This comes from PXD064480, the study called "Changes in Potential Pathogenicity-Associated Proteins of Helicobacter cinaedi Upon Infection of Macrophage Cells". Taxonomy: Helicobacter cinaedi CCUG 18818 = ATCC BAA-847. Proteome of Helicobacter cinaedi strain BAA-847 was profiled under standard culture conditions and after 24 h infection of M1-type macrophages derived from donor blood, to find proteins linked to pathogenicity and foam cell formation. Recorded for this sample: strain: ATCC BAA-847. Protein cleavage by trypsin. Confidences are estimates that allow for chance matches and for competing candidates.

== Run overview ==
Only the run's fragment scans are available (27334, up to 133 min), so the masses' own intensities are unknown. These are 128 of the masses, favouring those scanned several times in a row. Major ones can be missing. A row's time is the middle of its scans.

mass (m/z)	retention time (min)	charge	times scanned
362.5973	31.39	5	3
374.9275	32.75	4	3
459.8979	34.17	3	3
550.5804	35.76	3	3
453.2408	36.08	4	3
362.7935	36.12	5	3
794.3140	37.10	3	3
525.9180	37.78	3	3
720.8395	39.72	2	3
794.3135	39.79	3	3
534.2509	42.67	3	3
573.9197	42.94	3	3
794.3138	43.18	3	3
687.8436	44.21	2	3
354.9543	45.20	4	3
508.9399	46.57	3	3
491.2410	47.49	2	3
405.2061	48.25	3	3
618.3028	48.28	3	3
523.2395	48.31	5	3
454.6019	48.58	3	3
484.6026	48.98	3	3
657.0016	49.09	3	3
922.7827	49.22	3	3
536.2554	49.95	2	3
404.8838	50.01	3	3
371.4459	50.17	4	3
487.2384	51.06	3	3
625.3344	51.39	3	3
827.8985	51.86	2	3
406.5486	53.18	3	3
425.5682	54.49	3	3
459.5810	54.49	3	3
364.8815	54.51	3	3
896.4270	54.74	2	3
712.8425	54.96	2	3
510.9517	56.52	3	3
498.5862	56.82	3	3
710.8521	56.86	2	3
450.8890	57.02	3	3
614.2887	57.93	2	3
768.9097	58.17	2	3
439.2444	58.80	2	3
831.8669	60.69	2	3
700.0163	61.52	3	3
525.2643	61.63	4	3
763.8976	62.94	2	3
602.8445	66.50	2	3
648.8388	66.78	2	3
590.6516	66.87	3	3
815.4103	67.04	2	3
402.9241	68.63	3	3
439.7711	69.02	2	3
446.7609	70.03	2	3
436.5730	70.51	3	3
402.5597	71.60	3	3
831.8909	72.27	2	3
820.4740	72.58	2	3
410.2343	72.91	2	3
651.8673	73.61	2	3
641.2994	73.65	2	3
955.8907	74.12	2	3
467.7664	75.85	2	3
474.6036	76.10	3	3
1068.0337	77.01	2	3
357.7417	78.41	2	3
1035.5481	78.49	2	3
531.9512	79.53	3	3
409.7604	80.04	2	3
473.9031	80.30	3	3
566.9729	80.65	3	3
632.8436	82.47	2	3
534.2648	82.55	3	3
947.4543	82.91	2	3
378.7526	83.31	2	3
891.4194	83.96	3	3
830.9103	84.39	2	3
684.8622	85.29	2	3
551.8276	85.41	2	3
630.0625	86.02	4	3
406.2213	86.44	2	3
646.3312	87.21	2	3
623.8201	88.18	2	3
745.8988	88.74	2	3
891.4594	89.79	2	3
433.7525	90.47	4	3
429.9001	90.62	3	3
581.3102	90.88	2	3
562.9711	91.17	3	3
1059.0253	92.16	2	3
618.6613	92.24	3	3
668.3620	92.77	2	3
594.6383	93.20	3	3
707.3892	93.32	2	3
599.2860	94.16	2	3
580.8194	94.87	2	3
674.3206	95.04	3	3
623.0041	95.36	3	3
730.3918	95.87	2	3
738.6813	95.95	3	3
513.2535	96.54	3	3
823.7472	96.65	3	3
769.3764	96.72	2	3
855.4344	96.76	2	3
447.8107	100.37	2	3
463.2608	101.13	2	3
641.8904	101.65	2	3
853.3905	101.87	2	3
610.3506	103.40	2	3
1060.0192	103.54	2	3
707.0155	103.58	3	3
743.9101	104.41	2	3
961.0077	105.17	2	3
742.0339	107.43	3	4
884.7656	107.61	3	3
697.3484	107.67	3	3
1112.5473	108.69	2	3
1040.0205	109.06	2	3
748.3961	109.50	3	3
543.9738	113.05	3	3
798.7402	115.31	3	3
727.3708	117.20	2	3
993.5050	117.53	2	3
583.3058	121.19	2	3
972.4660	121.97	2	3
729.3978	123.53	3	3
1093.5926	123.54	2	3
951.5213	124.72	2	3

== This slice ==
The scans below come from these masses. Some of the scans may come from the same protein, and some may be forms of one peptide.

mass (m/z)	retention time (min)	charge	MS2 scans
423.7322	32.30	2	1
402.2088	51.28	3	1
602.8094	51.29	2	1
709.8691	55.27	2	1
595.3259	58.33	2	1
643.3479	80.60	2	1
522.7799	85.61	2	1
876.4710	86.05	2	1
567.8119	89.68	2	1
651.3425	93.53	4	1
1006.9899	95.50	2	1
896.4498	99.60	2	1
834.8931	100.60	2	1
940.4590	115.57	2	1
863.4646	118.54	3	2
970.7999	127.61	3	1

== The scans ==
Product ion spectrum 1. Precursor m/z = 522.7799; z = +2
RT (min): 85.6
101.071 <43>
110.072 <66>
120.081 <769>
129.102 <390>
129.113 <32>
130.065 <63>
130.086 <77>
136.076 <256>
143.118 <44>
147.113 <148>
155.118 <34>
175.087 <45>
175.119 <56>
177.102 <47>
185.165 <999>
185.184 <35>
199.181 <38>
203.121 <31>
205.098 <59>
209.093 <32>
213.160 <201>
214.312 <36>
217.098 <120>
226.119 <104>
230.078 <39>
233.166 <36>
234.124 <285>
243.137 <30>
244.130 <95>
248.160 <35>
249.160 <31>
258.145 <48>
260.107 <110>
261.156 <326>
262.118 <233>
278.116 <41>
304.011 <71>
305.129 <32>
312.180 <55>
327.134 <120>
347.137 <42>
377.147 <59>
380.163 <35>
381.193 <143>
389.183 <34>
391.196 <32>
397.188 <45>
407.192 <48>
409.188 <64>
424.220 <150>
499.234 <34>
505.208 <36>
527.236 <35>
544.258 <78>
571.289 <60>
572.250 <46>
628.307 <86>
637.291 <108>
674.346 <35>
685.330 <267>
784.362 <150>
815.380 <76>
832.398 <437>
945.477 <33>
Sequence: VIFGGFYNK
Certainty: near certain
Source protein: Plasminogen binding protein (HCBAA847_1973, A0AAI8QGZ8)
Ions assigned: 185.165 [a2+], 120.081 [imm. F], 832.398 [y7+], 129.102 [y1-H2O+], 261.156 [y2+], 685.330 [y6+], 136.076 [imm. Y], 262.118 [internal FGG], 213.160 [b2+], 424.220 [y3+], 147.113 [y1+], 244.130 [y2-NH3+], 628.307 [y5+], 130.086 [y1-NH3+], 409.188 [internal FGGF], 571.289 [y4+], 205.098 [internal FG], 407.192 [y3-NH3+], 177.102 [internal FG-CO], 278.116 [internal YN], 945.477 [y8+]

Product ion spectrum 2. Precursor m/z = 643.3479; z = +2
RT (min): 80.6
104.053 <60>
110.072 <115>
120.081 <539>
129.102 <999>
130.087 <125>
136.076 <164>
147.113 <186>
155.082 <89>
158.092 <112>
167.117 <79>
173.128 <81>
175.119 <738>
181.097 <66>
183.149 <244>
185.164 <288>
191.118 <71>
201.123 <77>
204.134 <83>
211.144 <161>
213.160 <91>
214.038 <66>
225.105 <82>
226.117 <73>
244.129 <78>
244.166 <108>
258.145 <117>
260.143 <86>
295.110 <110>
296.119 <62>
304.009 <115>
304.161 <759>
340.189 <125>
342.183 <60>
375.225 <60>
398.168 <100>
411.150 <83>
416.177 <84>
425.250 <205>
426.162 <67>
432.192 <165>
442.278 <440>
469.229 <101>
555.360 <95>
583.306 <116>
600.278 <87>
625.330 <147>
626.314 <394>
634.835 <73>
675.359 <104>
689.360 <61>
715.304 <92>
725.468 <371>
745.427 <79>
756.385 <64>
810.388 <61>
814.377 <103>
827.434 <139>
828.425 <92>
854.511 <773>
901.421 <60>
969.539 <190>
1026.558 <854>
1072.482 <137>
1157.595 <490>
Sequence: no reliable match

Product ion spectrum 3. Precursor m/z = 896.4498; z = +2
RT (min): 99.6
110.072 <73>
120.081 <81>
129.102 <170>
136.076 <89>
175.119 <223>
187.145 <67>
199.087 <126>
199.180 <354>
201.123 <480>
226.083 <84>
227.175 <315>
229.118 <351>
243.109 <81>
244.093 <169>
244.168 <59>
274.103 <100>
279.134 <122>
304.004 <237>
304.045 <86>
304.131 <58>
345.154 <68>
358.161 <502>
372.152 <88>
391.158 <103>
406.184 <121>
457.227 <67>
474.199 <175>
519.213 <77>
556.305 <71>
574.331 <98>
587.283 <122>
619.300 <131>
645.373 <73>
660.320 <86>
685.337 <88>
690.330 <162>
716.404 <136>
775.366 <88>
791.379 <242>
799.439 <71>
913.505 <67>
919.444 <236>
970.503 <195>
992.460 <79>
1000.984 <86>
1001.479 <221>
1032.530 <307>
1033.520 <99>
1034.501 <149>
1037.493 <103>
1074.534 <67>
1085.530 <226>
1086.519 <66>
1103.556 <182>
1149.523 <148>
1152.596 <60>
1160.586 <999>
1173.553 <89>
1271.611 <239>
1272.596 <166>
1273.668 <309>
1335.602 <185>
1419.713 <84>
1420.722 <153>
Sequence: GANEFIGALQTANVAC(cam)R
Certainty: very likely
Source protein: Uncharacterized protein (HCBAA847_0431, A0AAI8QGG8)
Ions assigned: 1160.586 [y11+], 1273.668 [y12+], 1032.530 [y9+], 791.379 [y7+], 919.444 [y8+], 1085.530 [b11-NH3+], 175.119 [y1+], 1103.556 [y10+], 690.330 [y6+], 1420.722 [y13+], 619.300 [y5+], 406.184 [y3+], 372.152 [b4+], 226.083 [b3-NH3+], 120.081 [imm. F], 243.109 [b3+], 519.213 [b5+], 1086.519 [y10-NH3+]

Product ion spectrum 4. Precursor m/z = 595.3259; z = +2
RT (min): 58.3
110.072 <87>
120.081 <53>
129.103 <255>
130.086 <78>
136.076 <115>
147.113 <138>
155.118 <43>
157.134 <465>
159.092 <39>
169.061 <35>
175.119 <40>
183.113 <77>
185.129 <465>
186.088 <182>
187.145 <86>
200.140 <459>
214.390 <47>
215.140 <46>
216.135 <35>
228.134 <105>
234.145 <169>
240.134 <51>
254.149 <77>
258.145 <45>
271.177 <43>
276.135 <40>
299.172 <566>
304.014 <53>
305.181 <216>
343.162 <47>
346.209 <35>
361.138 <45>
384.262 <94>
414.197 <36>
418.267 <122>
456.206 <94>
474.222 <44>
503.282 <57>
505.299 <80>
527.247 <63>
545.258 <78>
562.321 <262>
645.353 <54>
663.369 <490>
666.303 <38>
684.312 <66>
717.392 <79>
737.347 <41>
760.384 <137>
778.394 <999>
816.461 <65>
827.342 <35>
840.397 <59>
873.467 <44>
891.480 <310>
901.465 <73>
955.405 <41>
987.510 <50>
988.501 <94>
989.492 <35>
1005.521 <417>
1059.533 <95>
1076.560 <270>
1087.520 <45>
Sequence: IANIDTGSLASK
Certainty: near certain
Source protein: Plasminogen binding protein (HCBAA847_1973, A0AAI8QGZ8)
Ions assigned: 778.394 [y8+], 299.172 [b3+], 663.369 [y7+], 157.134 [a2+], 185.129 [b2+], 200.140 [internal NI-CO], 1005.521 [y10+], 891.480 [y9+], 1076.560 [y11+], 562.321 [y6+], 129.103 [y1-H2O+], 305.181 [y3+], 186.088 [internal AN], 234.145 [y2+], 147.113 [y1+], 760.384 [y8-H2O+], 418.267 [y4+], 228.134 [internal NI], 1059.533 [y11-NH3+], 988.501 [y10-NH3+], 505.299 [y5+], 130.086 [y1-NH3+], 645.353 [y7-H2O+], 240.134 [internal GSL-H2O], 987.510 [y10-H2O+], 343.162 [internal NID], 258.145 [internal GSL], 361.138 [internal DTGS], 873.467 [y9-H2O+], 271.177 [a3+], 414.197 [internal ANID], 216.135 [y2-H2O+]

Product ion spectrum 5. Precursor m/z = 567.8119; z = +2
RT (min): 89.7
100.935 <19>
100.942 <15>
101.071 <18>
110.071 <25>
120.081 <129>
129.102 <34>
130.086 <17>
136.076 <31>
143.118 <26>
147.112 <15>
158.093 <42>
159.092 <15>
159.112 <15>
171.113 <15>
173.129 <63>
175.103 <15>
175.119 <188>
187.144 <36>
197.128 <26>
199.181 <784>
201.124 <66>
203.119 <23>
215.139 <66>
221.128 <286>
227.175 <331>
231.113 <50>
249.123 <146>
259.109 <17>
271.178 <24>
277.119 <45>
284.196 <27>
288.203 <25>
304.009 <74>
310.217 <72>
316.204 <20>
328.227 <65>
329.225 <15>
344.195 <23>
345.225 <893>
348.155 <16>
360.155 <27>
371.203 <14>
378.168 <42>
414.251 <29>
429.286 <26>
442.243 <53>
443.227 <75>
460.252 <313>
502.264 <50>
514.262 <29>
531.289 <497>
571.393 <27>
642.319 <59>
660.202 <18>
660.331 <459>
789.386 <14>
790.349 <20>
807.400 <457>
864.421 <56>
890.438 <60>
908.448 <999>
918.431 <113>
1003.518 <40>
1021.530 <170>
Sequence: ILTFEAN(deam)GLR
Certainty: near certain
Source protein: Plasminogen binding protein (HCBAA847_1973, A0AAI8QGZ8)
Ions assigned: 908.448 [y8+], 345.225 [y3+], 199.181 [a2+], 531.289 [y5+], 660.331 [y6+], 807.400 [y7+], 227.175 [b2+], 460.252 [y4+], 221.128 [internal TF-CO], 175.119 [y1+], 1021.530 [y9+], 249.123 [internal TF], 120.081 [imm. F], 443.227 [y4-NH3+], 215.139 [internal LT], 328.227 [b3+], 890.438 [y8-H2O+], 642.319 [y6-H2O+], 442.243 [y4-H2O+], 231.113 [internal TF-H2O], 502.264 [y9-H2O++], 277.119 [internal FE], 158.093 [y1-NH3+], 378.168 [internal TFE], 1003.518 [y9-H2O+], 187.144 [internal LT-CO], 514.262 [y5-NH3+], 360.155 [internal TFE-H2O], 197.128 [internal LT-H2O], 143.118 [internal GL-CO], 288.203 [y2+], 271.178 [y2-NH3+], 259.109 [internal FE-H2O], 348.155 [internal FEA], 171.113 [internal GL], 789.386 [y7-H2O+]

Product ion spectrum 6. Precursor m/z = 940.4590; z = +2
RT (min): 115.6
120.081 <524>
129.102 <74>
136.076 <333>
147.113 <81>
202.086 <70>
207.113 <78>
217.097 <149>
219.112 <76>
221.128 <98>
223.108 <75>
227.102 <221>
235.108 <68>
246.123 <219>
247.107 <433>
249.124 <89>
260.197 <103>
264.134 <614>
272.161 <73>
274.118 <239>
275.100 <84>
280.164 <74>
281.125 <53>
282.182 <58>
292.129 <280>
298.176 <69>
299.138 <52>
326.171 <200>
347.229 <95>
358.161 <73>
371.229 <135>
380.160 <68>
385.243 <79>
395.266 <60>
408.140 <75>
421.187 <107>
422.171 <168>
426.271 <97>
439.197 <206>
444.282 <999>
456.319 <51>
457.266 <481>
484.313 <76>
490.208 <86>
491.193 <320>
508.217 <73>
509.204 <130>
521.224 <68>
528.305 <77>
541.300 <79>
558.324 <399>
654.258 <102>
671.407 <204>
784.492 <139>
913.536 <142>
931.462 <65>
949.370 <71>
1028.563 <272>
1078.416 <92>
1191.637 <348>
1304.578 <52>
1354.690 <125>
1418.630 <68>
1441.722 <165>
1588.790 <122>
Sequence: QYFSYYDELLNPSLK
Certainty: near certain
Source protein: Plasminogen binding protein (HCBAA847_1973, A0AAI8QGZ8)
Ions assigned: 444.282 [y4+], 264.134 [a2+], 120.081 [imm. F], 558.324 [y5+], 136.076 [imm. Y], 292.129 [b2+], 1028.563 [y9+], 274.118 [b2-H2O+], 439.197 [b3+], 671.407 [y6+], 422.171 [b3-NH3+], 1441.722 [y12+], 217.097 [internal FS-H2O], 913.536 [y8+], 784.492 [y7+], 509.204 [b4-NH3+], 1354.690 [y11+], 1588.790 [y13+], 421.187 [b3-H2O+], 260.197 [y2+], 426.271 [y4-H2O+], 347.229 [y3+], 1078.416 [b8-H2O+], 275.100 [b2-NH3+], 147.113 [y1+], 541.300 [y5-NH3+], 207.113 [internal FS-CO], 408.140 [internal YDE], 280.164 [internal PSL-H2O], 129.102 [y1-H2O+], 508.217 [b4-H2O+], 358.161 [internal DEL], 949.370 [b7-H2O+], 298.176 [internal PSL], 1418.630 [b11-H2O+], 521.224 [internal YDEL], 235.108 [internal FS], 931.462 [prec-H2O++], 1304.578 [b10-H2O+]

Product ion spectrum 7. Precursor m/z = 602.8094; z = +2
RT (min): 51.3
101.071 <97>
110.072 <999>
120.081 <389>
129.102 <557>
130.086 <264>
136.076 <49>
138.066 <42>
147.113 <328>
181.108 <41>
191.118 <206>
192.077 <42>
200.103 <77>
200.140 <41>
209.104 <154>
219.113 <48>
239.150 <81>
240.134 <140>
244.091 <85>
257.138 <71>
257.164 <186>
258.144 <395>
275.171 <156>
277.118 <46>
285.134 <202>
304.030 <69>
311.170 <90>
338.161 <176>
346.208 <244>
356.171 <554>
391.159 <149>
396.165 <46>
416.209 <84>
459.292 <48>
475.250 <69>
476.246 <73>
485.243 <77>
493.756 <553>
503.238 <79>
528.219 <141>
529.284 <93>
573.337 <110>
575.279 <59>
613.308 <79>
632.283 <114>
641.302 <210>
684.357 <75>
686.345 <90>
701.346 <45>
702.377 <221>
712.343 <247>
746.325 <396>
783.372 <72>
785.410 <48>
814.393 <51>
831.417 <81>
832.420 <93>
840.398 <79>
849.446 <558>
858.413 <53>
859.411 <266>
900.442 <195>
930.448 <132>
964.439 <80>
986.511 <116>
Sequence: FAHFENIAQK
Certainty: near certain
Source protein: Plasminogen binding protein (HCBAA847_1973, A0AAI8QGZ8)
Ions assigned: 110.072 [imm. H], 849.446 [y7+], 129.102 [y1-H2O+], 356.171 [b3+], 493.756 [y8++], 746.325 [b6+], 258.144 [y2-NH3+], 120.081 [imm. F], 147.113 [y1+], 859.411 [b7+], 130.086 [y1-NH3+], 346.208 [y3+], 702.377 [y6+], 191.118 [a2+], 285.134 [internal HF], 338.161 [b3-H2O+], 275.171 [y2+], 209.104 [internal AH], 391.159 [internal FEN], 528.219 [internal HFEN], 930.448 [b8+], 986.511 [y8+], 632.283 [b5+], 573.337 [y5+], 101.071 [imm. Q], 832.420 [y7-NH3+], 244.091 [internal EN], 831.417 [a7+], 503.238 [b4+], 200.103 [internal AQ], 485.243 [y8-NH3++], 257.138 [internal HF-CO], 219.113 [b2+], 459.292 [y4+], 277.118 [internal FE], 181.108 [internal AH-CO]

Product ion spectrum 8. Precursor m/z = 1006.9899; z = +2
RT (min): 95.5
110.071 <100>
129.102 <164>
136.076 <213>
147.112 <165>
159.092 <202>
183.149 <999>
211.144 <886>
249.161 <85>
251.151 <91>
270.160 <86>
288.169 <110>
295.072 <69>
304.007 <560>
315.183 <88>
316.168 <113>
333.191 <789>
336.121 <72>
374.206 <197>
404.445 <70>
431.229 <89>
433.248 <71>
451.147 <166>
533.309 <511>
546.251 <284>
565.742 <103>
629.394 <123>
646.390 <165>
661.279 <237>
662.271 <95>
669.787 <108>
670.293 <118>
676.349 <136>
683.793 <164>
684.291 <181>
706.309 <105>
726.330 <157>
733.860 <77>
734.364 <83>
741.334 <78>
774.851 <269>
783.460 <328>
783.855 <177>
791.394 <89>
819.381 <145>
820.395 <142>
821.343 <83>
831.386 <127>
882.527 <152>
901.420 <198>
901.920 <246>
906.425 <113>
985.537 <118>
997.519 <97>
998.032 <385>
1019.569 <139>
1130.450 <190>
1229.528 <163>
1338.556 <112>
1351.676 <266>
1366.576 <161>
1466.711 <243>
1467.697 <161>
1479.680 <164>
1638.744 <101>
Sequence: unknown

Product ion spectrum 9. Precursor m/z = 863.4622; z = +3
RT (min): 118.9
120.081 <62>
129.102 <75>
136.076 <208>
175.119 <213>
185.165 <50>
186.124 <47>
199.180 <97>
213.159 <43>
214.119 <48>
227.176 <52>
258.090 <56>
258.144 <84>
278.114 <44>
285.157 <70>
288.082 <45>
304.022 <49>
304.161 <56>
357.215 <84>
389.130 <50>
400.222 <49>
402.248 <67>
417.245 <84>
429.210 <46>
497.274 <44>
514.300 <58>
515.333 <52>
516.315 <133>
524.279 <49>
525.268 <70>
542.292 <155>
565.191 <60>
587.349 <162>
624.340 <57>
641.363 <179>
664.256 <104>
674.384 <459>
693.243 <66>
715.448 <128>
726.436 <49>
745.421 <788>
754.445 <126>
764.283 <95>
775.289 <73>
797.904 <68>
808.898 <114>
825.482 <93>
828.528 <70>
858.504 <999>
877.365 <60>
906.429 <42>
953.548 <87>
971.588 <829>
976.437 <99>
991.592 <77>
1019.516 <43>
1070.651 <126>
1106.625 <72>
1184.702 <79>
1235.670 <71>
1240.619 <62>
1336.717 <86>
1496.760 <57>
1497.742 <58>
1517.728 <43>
Sequence: VGQSGIVLAQN(deam)GDYNVIIASAVIER via the M+1 peak
Certainty: very likely
Source protein: Plasminogen binding protein (HCBAA847_1973, A0AAI8QGZ8)
Ions assigned: 858.504 [y8+], 971.588 [y9+], 745.421 [y7+], 674.384 [y6+], 175.119 [y1+], 136.076 [imm. Y], 641.363 [b7+], 587.349 [y5+], 542.292 [b6+], 516.315 [y4+], 754.445 [b8+], 1070.651 [y10+], 199.180 [internal II-CO], 825.482 [b9+], 953.548 [b10+], 417.245 [y3+], 258.144 [internal SGI], 357.215 [internal SGIV], 1184.702 [y11+], 129.102 [a2+], 525.268 [b6-NH3+], 285.157 [b3+], 1240.619 [b13+], 514.300 [a6+], 624.340 [b7-NH3+], 304.161 [y2+], 227.176 [internal II], 185.165 [internal IV-CO], 524.279 [b6-H2O+], 400.222 [y3-NH3+], 214.119 [internal NV], 186.124 [internal NV-CO], 429.210 [b5+], 288.082 [internal N(deam)GD], 278.114 [internal YN], 213.159 [internal IV], 1517.728 [b15+]

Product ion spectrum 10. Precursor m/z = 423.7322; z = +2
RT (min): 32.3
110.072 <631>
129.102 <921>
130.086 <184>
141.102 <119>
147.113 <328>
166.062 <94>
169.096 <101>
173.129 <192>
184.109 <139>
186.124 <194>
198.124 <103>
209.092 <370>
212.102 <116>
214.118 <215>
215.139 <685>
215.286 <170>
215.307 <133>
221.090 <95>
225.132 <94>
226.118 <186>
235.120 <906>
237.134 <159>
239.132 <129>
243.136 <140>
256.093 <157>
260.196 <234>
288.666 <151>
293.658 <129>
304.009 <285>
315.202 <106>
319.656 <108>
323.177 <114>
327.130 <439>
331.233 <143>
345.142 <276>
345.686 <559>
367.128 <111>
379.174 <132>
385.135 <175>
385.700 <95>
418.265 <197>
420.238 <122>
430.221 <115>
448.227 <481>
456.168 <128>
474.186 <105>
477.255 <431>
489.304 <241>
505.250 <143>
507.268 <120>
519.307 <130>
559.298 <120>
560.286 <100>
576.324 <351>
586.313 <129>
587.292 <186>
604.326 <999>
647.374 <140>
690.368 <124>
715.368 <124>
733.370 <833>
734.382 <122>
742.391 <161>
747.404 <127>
Sequence: IEDASAIK
Certainty: near certain
Source protein: Uncharacterized protein (HCBAA847_2232, A0AAI8QHW2)
Ions assigned: 604.326 [y6+], 129.102 [y1-H2O+], 733.370 [y7+], 215.139 [a2+], 147.113 [y1+], 345.142 [internal DASA], 489.304 [y5+], 260.196 [y2+], 418.265 [y4+], 587.292 [y6-NH3+], 130.086 [y1-NH3+], 331.233 [y3+], 243.136 [b2+], 293.658 [y6-H2O++], 586.313 [y6-H2O+], 715.368 [y7-H2O+]

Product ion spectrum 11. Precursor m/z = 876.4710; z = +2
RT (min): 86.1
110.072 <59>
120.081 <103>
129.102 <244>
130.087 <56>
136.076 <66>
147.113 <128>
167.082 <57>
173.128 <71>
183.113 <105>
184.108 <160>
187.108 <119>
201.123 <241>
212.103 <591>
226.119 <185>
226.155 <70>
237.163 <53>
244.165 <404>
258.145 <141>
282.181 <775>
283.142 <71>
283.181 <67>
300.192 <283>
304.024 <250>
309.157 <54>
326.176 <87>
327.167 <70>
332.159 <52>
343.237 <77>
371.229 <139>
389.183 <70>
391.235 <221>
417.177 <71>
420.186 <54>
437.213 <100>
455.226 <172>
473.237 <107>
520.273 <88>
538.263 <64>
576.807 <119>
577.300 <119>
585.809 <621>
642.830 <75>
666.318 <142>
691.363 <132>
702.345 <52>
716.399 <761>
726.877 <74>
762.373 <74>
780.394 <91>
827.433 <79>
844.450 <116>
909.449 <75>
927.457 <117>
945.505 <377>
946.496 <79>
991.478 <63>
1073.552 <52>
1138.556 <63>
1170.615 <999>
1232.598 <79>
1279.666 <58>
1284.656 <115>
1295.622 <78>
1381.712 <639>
Sequence: ISVAPNPQTQPVEFPK
Certainty: near certain
Source protein: Periplasmic protein (HCBAA847_0689, A0AAI8MN16)
Ions assigned: 1170.615 [y10+], 282.181 [b3-H2O+], 716.399 [y6+], 1381.712 [y12+], 585.809 [y10++], 212.103 [internal PN], 244.165 [y2+], 945.505 [y8+], 300.192 [b3+], 129.102 [y1-H2O+], 201.123 [b2+], 391.235 [y3+], 226.119 [internal PQ], 455.226 [internal PQTQ], 184.108 [internal PN-CO], 666.318 [internal PNPQTQ], 258.145 [internal SVA], 371.229 [b4+], 691.363 [y12++], 147.113 [y1+], 576.807 [y10-H2O++], 577.300 [y10-NH3++], 187.108 [internal SV], 844.450 [y7+], 1284.656 [y11+], 473.237 [internal PVEF], 183.113 [b2-H2O+], 120.081 [imm. F], 437.213 [internal PNPQ], 520.273 [y4+], 827.433 [y7-NH3+], 642.830 [y11++], 726.877 [y13++], 173.128 [a2+], 283.142 [internal APN], 327.167 [internal PQT], 226.155 [y2-H2O+], 538.263 [internal PNPQT], 130.087 [y1-NH3+], 309.157 [internal PNP], 1073.552 [y9+]

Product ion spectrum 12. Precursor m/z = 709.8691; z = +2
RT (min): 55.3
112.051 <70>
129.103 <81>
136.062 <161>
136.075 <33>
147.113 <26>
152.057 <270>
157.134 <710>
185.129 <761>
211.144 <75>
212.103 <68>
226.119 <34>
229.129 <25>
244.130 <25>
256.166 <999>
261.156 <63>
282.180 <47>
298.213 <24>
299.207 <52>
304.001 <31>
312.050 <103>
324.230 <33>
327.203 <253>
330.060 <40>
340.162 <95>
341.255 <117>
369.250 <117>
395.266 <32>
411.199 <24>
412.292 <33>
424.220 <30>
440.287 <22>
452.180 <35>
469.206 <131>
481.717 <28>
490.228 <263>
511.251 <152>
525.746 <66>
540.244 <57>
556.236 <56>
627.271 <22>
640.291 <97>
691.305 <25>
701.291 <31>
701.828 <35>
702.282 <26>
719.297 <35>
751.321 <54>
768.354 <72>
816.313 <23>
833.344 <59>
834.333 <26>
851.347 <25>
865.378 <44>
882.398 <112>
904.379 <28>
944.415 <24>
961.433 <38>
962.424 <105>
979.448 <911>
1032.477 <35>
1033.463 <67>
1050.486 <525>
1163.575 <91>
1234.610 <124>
Sequence: AIAIAPNQESYNK
Certainty: near certain
Source protein: Plasminogen binding protein (HCBAA847_1973, A0AAI8QGZ8)
Ions assigned: 256.166 [b3+], 979.448 [y8+], 185.129 [b2+], 157.134 [a2+], 1050.486 [y9+], 490.228 [y8++], 511.251 [y4+], 469.206 [internal PNQE], 1234.610 [y11+], 341.255 [a4+], 369.250 [b4+], 882.398 [y7+], 962.424 [y8-NH3+], 640.291 [y5+], 340.162 [internal PNQ], 1163.575 [y10+], 129.103 [y1-H2O+], 768.354 [y6+], 212.103 [internal PN], 1033.463 [y9-NH3+], 525.746 [y9++], 261.156 [y2+], 556.236 [internal PNQES], 751.321 [y6-NH3+], 282.180 [internal IAP], 865.378 [y7-NH3+], 961.433 [y8-H2O+], 1032.477 [y9-H2O+], 719.297 [internal PNQESY], 412.292 [a5+], 136.075 [imm. Y], 424.220 [y3+], 481.717 [y8-NH3++], 147.113 [y1+], 244.130 [y2-NH3+], 411.199 [internal APNQ], 298.213 [internal IAI], 440.287 [b5+]

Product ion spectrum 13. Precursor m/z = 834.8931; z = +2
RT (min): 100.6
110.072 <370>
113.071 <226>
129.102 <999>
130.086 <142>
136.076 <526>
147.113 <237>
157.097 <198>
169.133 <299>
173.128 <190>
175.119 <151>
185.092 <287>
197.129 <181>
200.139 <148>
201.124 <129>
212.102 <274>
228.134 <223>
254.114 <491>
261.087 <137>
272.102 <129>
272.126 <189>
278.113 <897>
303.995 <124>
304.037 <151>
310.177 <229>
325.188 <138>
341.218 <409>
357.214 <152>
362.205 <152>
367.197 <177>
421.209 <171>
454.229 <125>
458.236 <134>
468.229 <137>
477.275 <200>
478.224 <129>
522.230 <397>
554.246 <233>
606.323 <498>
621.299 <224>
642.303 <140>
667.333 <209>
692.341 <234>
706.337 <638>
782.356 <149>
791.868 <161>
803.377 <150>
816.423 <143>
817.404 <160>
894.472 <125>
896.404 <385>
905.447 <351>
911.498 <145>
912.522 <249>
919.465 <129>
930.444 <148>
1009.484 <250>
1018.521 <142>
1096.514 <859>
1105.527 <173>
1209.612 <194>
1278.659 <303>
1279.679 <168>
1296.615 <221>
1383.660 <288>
Sequence: GMPSSISINDLDEYK
Certainty: near certain
Source protein: Periplasmic protein (HCBAA847_0689, A0AAI8MN16)
Ions assigned: 129.102 [y1-H2O+], 1096.514 [y9+], 136.076 [imm. Y], 254.114 [internal PSS-H2O], 896.404 [y7+], 1383.660 [y12+], 1009.484 [y8+], 147.113 [y1+], 692.341 [y12++], 554.246 [y4+], 310.177 [y2+], 1296.615 [y11+], 667.333 [y5+], 1209.612 [y10+], 272.126 [internal PSS], 421.209 [y3-H2O+], 782.356 [y6+], 130.086 [y1-NH3+], 642.303 [b7-H2O+]

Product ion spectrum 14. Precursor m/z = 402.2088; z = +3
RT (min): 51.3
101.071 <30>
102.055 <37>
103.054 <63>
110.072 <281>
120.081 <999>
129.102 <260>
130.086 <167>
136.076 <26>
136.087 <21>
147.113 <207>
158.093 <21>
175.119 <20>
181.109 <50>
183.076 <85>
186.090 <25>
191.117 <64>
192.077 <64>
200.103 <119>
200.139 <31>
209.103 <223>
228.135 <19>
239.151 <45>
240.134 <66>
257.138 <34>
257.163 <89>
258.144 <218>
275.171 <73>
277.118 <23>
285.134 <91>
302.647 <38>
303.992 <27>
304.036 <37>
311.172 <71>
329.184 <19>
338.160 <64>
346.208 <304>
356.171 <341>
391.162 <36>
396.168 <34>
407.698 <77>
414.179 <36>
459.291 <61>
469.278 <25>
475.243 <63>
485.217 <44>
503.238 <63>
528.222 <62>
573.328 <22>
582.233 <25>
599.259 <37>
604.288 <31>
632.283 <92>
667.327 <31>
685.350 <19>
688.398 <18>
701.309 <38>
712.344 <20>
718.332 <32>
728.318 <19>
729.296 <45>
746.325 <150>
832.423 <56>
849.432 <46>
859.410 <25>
Same neutral mass as scan 7, at another charge and at about the same time. Recurring here: that scan's b4+, b5+, b6+, b7+, y1+, y2+, y3+ and y4+.
Sequence: FAHFENIAQK
Certainty: near certain
Source protein: Plasminogen binding protein (HCBAA847_1973, A0AAI8QGZ8)
Ions assigned: 120.081 [imm. F], 356.171 [b3+], 346.208 [y3+], 110.072 [imm. H], 129.102 [y1-H2O+], 209.103 [internal AH], 258.144 [y2-NH3+], 147.113 [y1+], 130.086 [y1-NH3+], 746.325 [b6+], 200.103 [internal AQ], 632.283 [b5+], 285.134 [internal HF], 275.171 [y2+], 191.117 [a2+], 338.160 [b3-H2O+], 503.238 [b4+], 475.243 [a4+], 528.222 [internal HFEN], 459.291 [y4+], 832.423 [y7-NH3+], 181.109 [internal AH-CO], 729.296 [b6-NH3+], 485.217 [internal AHFE], 102.055 [imm. E], 414.179 [internal HFE], 391.162 [internal FEN], 396.168 [internal HFE-H2O], 257.138 [internal HF-CO], 718.332 [a6+], 604.288 [a5+], 200.139 [internal NI-CO], 101.071 [imm. Q], 859.410 [b7+], 277.118 [internal FE], 228.135 [internal NI], 685.350 [y6-NH3+], 329.184 [y3-NH3+], 728.318 [b6-H2O+]

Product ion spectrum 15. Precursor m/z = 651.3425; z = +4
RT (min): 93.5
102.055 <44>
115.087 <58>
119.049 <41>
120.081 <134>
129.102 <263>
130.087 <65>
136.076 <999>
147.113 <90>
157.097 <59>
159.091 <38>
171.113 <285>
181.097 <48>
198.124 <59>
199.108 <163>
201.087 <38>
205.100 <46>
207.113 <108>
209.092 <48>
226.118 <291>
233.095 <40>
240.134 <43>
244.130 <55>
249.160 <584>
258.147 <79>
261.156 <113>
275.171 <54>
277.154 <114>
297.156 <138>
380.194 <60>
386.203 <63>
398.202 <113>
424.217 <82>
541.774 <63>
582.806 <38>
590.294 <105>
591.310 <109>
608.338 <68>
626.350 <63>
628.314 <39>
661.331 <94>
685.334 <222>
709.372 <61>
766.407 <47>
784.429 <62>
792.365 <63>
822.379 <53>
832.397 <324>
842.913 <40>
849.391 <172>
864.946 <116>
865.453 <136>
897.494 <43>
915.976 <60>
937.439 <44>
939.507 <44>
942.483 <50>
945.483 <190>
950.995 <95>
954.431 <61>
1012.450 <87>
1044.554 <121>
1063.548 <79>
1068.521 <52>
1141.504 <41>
Sequence: YLPTPQATPTKDDKVIFGGFYNK via the M+2 peak
Certainty: near certain
Source protein: Plasminogen binding protein (HCBAA847_1973, A0AAI8QGZ8)
Ions assigned: 136.076 [imm. Y], 249.160 [a2+], 832.397 [y7+], 226.118 [internal PQ], 171.113 [internal PT-CO], 129.102 [y1-H2O+], 685.334 [y6+], 945.483 [y8+], 199.108 [internal PT], 297.156 [internal PQA], 865.453 [y15++ isotope], 120.081 [imm. F], 1044.554 [y9+], 864.946 [y15++], 277.154 [b2+], 398.202 [internal TPQA], 261.156 [y2+], 591.310 [b11-NH3++], 950.995 [y17++], 147.113 [y1+], 424.217 [y3+], 1063.548 [y19++], 130.087 [y1-NH3+], 709.372 [y19+++], 198.124 [internal PQ-CO], 244.130 [y2-NH3+], 942.483 [y17-NH3++], 181.097 [internal PT-H2O], 628.314 [y5+]

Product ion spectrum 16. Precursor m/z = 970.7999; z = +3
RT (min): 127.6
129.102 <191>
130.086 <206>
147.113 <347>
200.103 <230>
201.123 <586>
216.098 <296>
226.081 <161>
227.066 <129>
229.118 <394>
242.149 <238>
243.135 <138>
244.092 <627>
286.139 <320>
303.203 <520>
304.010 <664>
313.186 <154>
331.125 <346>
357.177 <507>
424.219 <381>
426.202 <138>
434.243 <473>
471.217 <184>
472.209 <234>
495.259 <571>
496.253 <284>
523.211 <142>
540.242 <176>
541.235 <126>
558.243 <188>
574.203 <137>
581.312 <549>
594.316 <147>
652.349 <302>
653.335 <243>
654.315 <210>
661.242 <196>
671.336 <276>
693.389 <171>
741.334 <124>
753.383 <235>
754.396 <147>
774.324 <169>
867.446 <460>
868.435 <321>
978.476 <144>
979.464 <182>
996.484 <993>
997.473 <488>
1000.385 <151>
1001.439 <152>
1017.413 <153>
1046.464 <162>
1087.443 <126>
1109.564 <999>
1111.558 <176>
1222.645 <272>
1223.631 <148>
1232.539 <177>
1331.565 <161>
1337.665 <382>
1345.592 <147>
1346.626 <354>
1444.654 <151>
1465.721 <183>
Sequence: DLGANSLSQDSQDLQDIIENTAFMGVK via the M+1 peak
Certainty: near certain
Source protein: Uncharacterized protein (HCBAA847_0431, A0AAI8QGG8)
Ions assigned: 1109.564 [y10+], 996.484 [y9+], 244.092 [internal QD], 201.123 [a2+], 581.312 [y5+], 303.203 [y3+], 357.177 [b4+], 434.243 [y4+], 867.446 [y8+], 229.118 [b2+], 1337.665 [y12+], 147.113 [y1+], 331.125 [internal SQD], 286.139 [b3+], 652.349 [y6+], 216.098 [internal SQ], 671.336 [b7+], 1222.645 [y11+], 653.335 [b7-H2O+], 242.149 [internal LQ], 753.383 [y7+], 654.315 [b7-NH3+], 130.086 [y1-NH3+], 129.102 [y1-H2O+], 558.243 [b6+], 471.217 [b5+], 1465.721 [y13+], 979.464 [y9-NH3+], 540.242 [b6-H2O+], 1331.565 [b13+], 1001.439 [b10+], 1444.654 [b14+], 978.476 [y9-H2O+], 243.135 [internal IE], 741.334 [b8-NH3+]

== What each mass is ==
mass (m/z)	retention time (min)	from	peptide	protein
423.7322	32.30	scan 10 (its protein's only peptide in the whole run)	IEDASAIK	Uncharacterized protein (A0AAI8QHW2) (rests on one peptide)
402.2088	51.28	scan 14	FAHFENIAQK	Plasminogen binding protein (A0AAI8QGZ8)
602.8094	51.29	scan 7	FAHFENIAQK	Plasminogen binding protein (A0AAI8QGZ8)
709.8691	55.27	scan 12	AIAIAPNQESYNK	Plasminogen binding protein (A0AAI8QGZ8)
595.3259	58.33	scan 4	IANIDTGSLASK	Plasminogen binding protein (A0AAI8QGZ8)
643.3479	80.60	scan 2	unassigned	-
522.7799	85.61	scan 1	VIFGGFYNK	Plasminogen binding protein (A0AAI8QGZ8)
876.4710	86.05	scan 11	ISVAPNPQTQPVEFPK	Periplasmic protein (A0AAI8MN16)
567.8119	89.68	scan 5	ILTFEAN(deam)GLR	Plasminogen binding protein (A0AAI8QGZ8)
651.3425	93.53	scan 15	YLPTPQATPTKDDKVIFGGFYNK via the M+2 peak	Plasminogen binding protein (A0AAI8QGZ8)
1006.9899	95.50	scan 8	unassigned	-
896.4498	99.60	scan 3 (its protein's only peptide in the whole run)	GANEFIGALQTANVAC(cam)R	Uncharacterized protein (A0AAI8QGG8) (rests on one peptide)
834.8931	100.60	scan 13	GMPSSISINDLDEYK	Periplasmic protein (A0AAI8MN16)
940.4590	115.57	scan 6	QYFSYYDELLNPSLK	Plasminogen binding protein (A0AAI8QGZ8)
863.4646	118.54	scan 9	VGQSGIVLAQN(deam)GDYNVIIASAVIER via the M+1 peak	Plasminogen binding protein (A0AAI8QGZ8)
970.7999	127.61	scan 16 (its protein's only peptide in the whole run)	DLGANSLSQDSQDLQDIIENTAFMGVK via the M+1 peak	Uncharacterized protein (A0AAI8QGG8) (rests on one peptide)

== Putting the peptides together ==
- Scans 1, 4, 5, 6, 7, 9, 12, 14 and 15: 8 peptides of Plasminogen binding protein (HCBAA847_1973, A0AAI8QGZ8). These scans cover residues 35-69, 79-124, 208-219 and 227-241 of its 249 residues.
- Scans 3 and 16: 2 peptides of Uncharacterized protein (HCBAA847_0431, A0AAI8QGG8). These scans cover residues 55-71 and 79-105 of its 191 residues.
- Scans 11 and 13: 2 peptides of Periplasmic protein (HCBAA847_0689, A0AAI8MN16). These scans cover residues 27-42 and 87-101 of its 154 residues.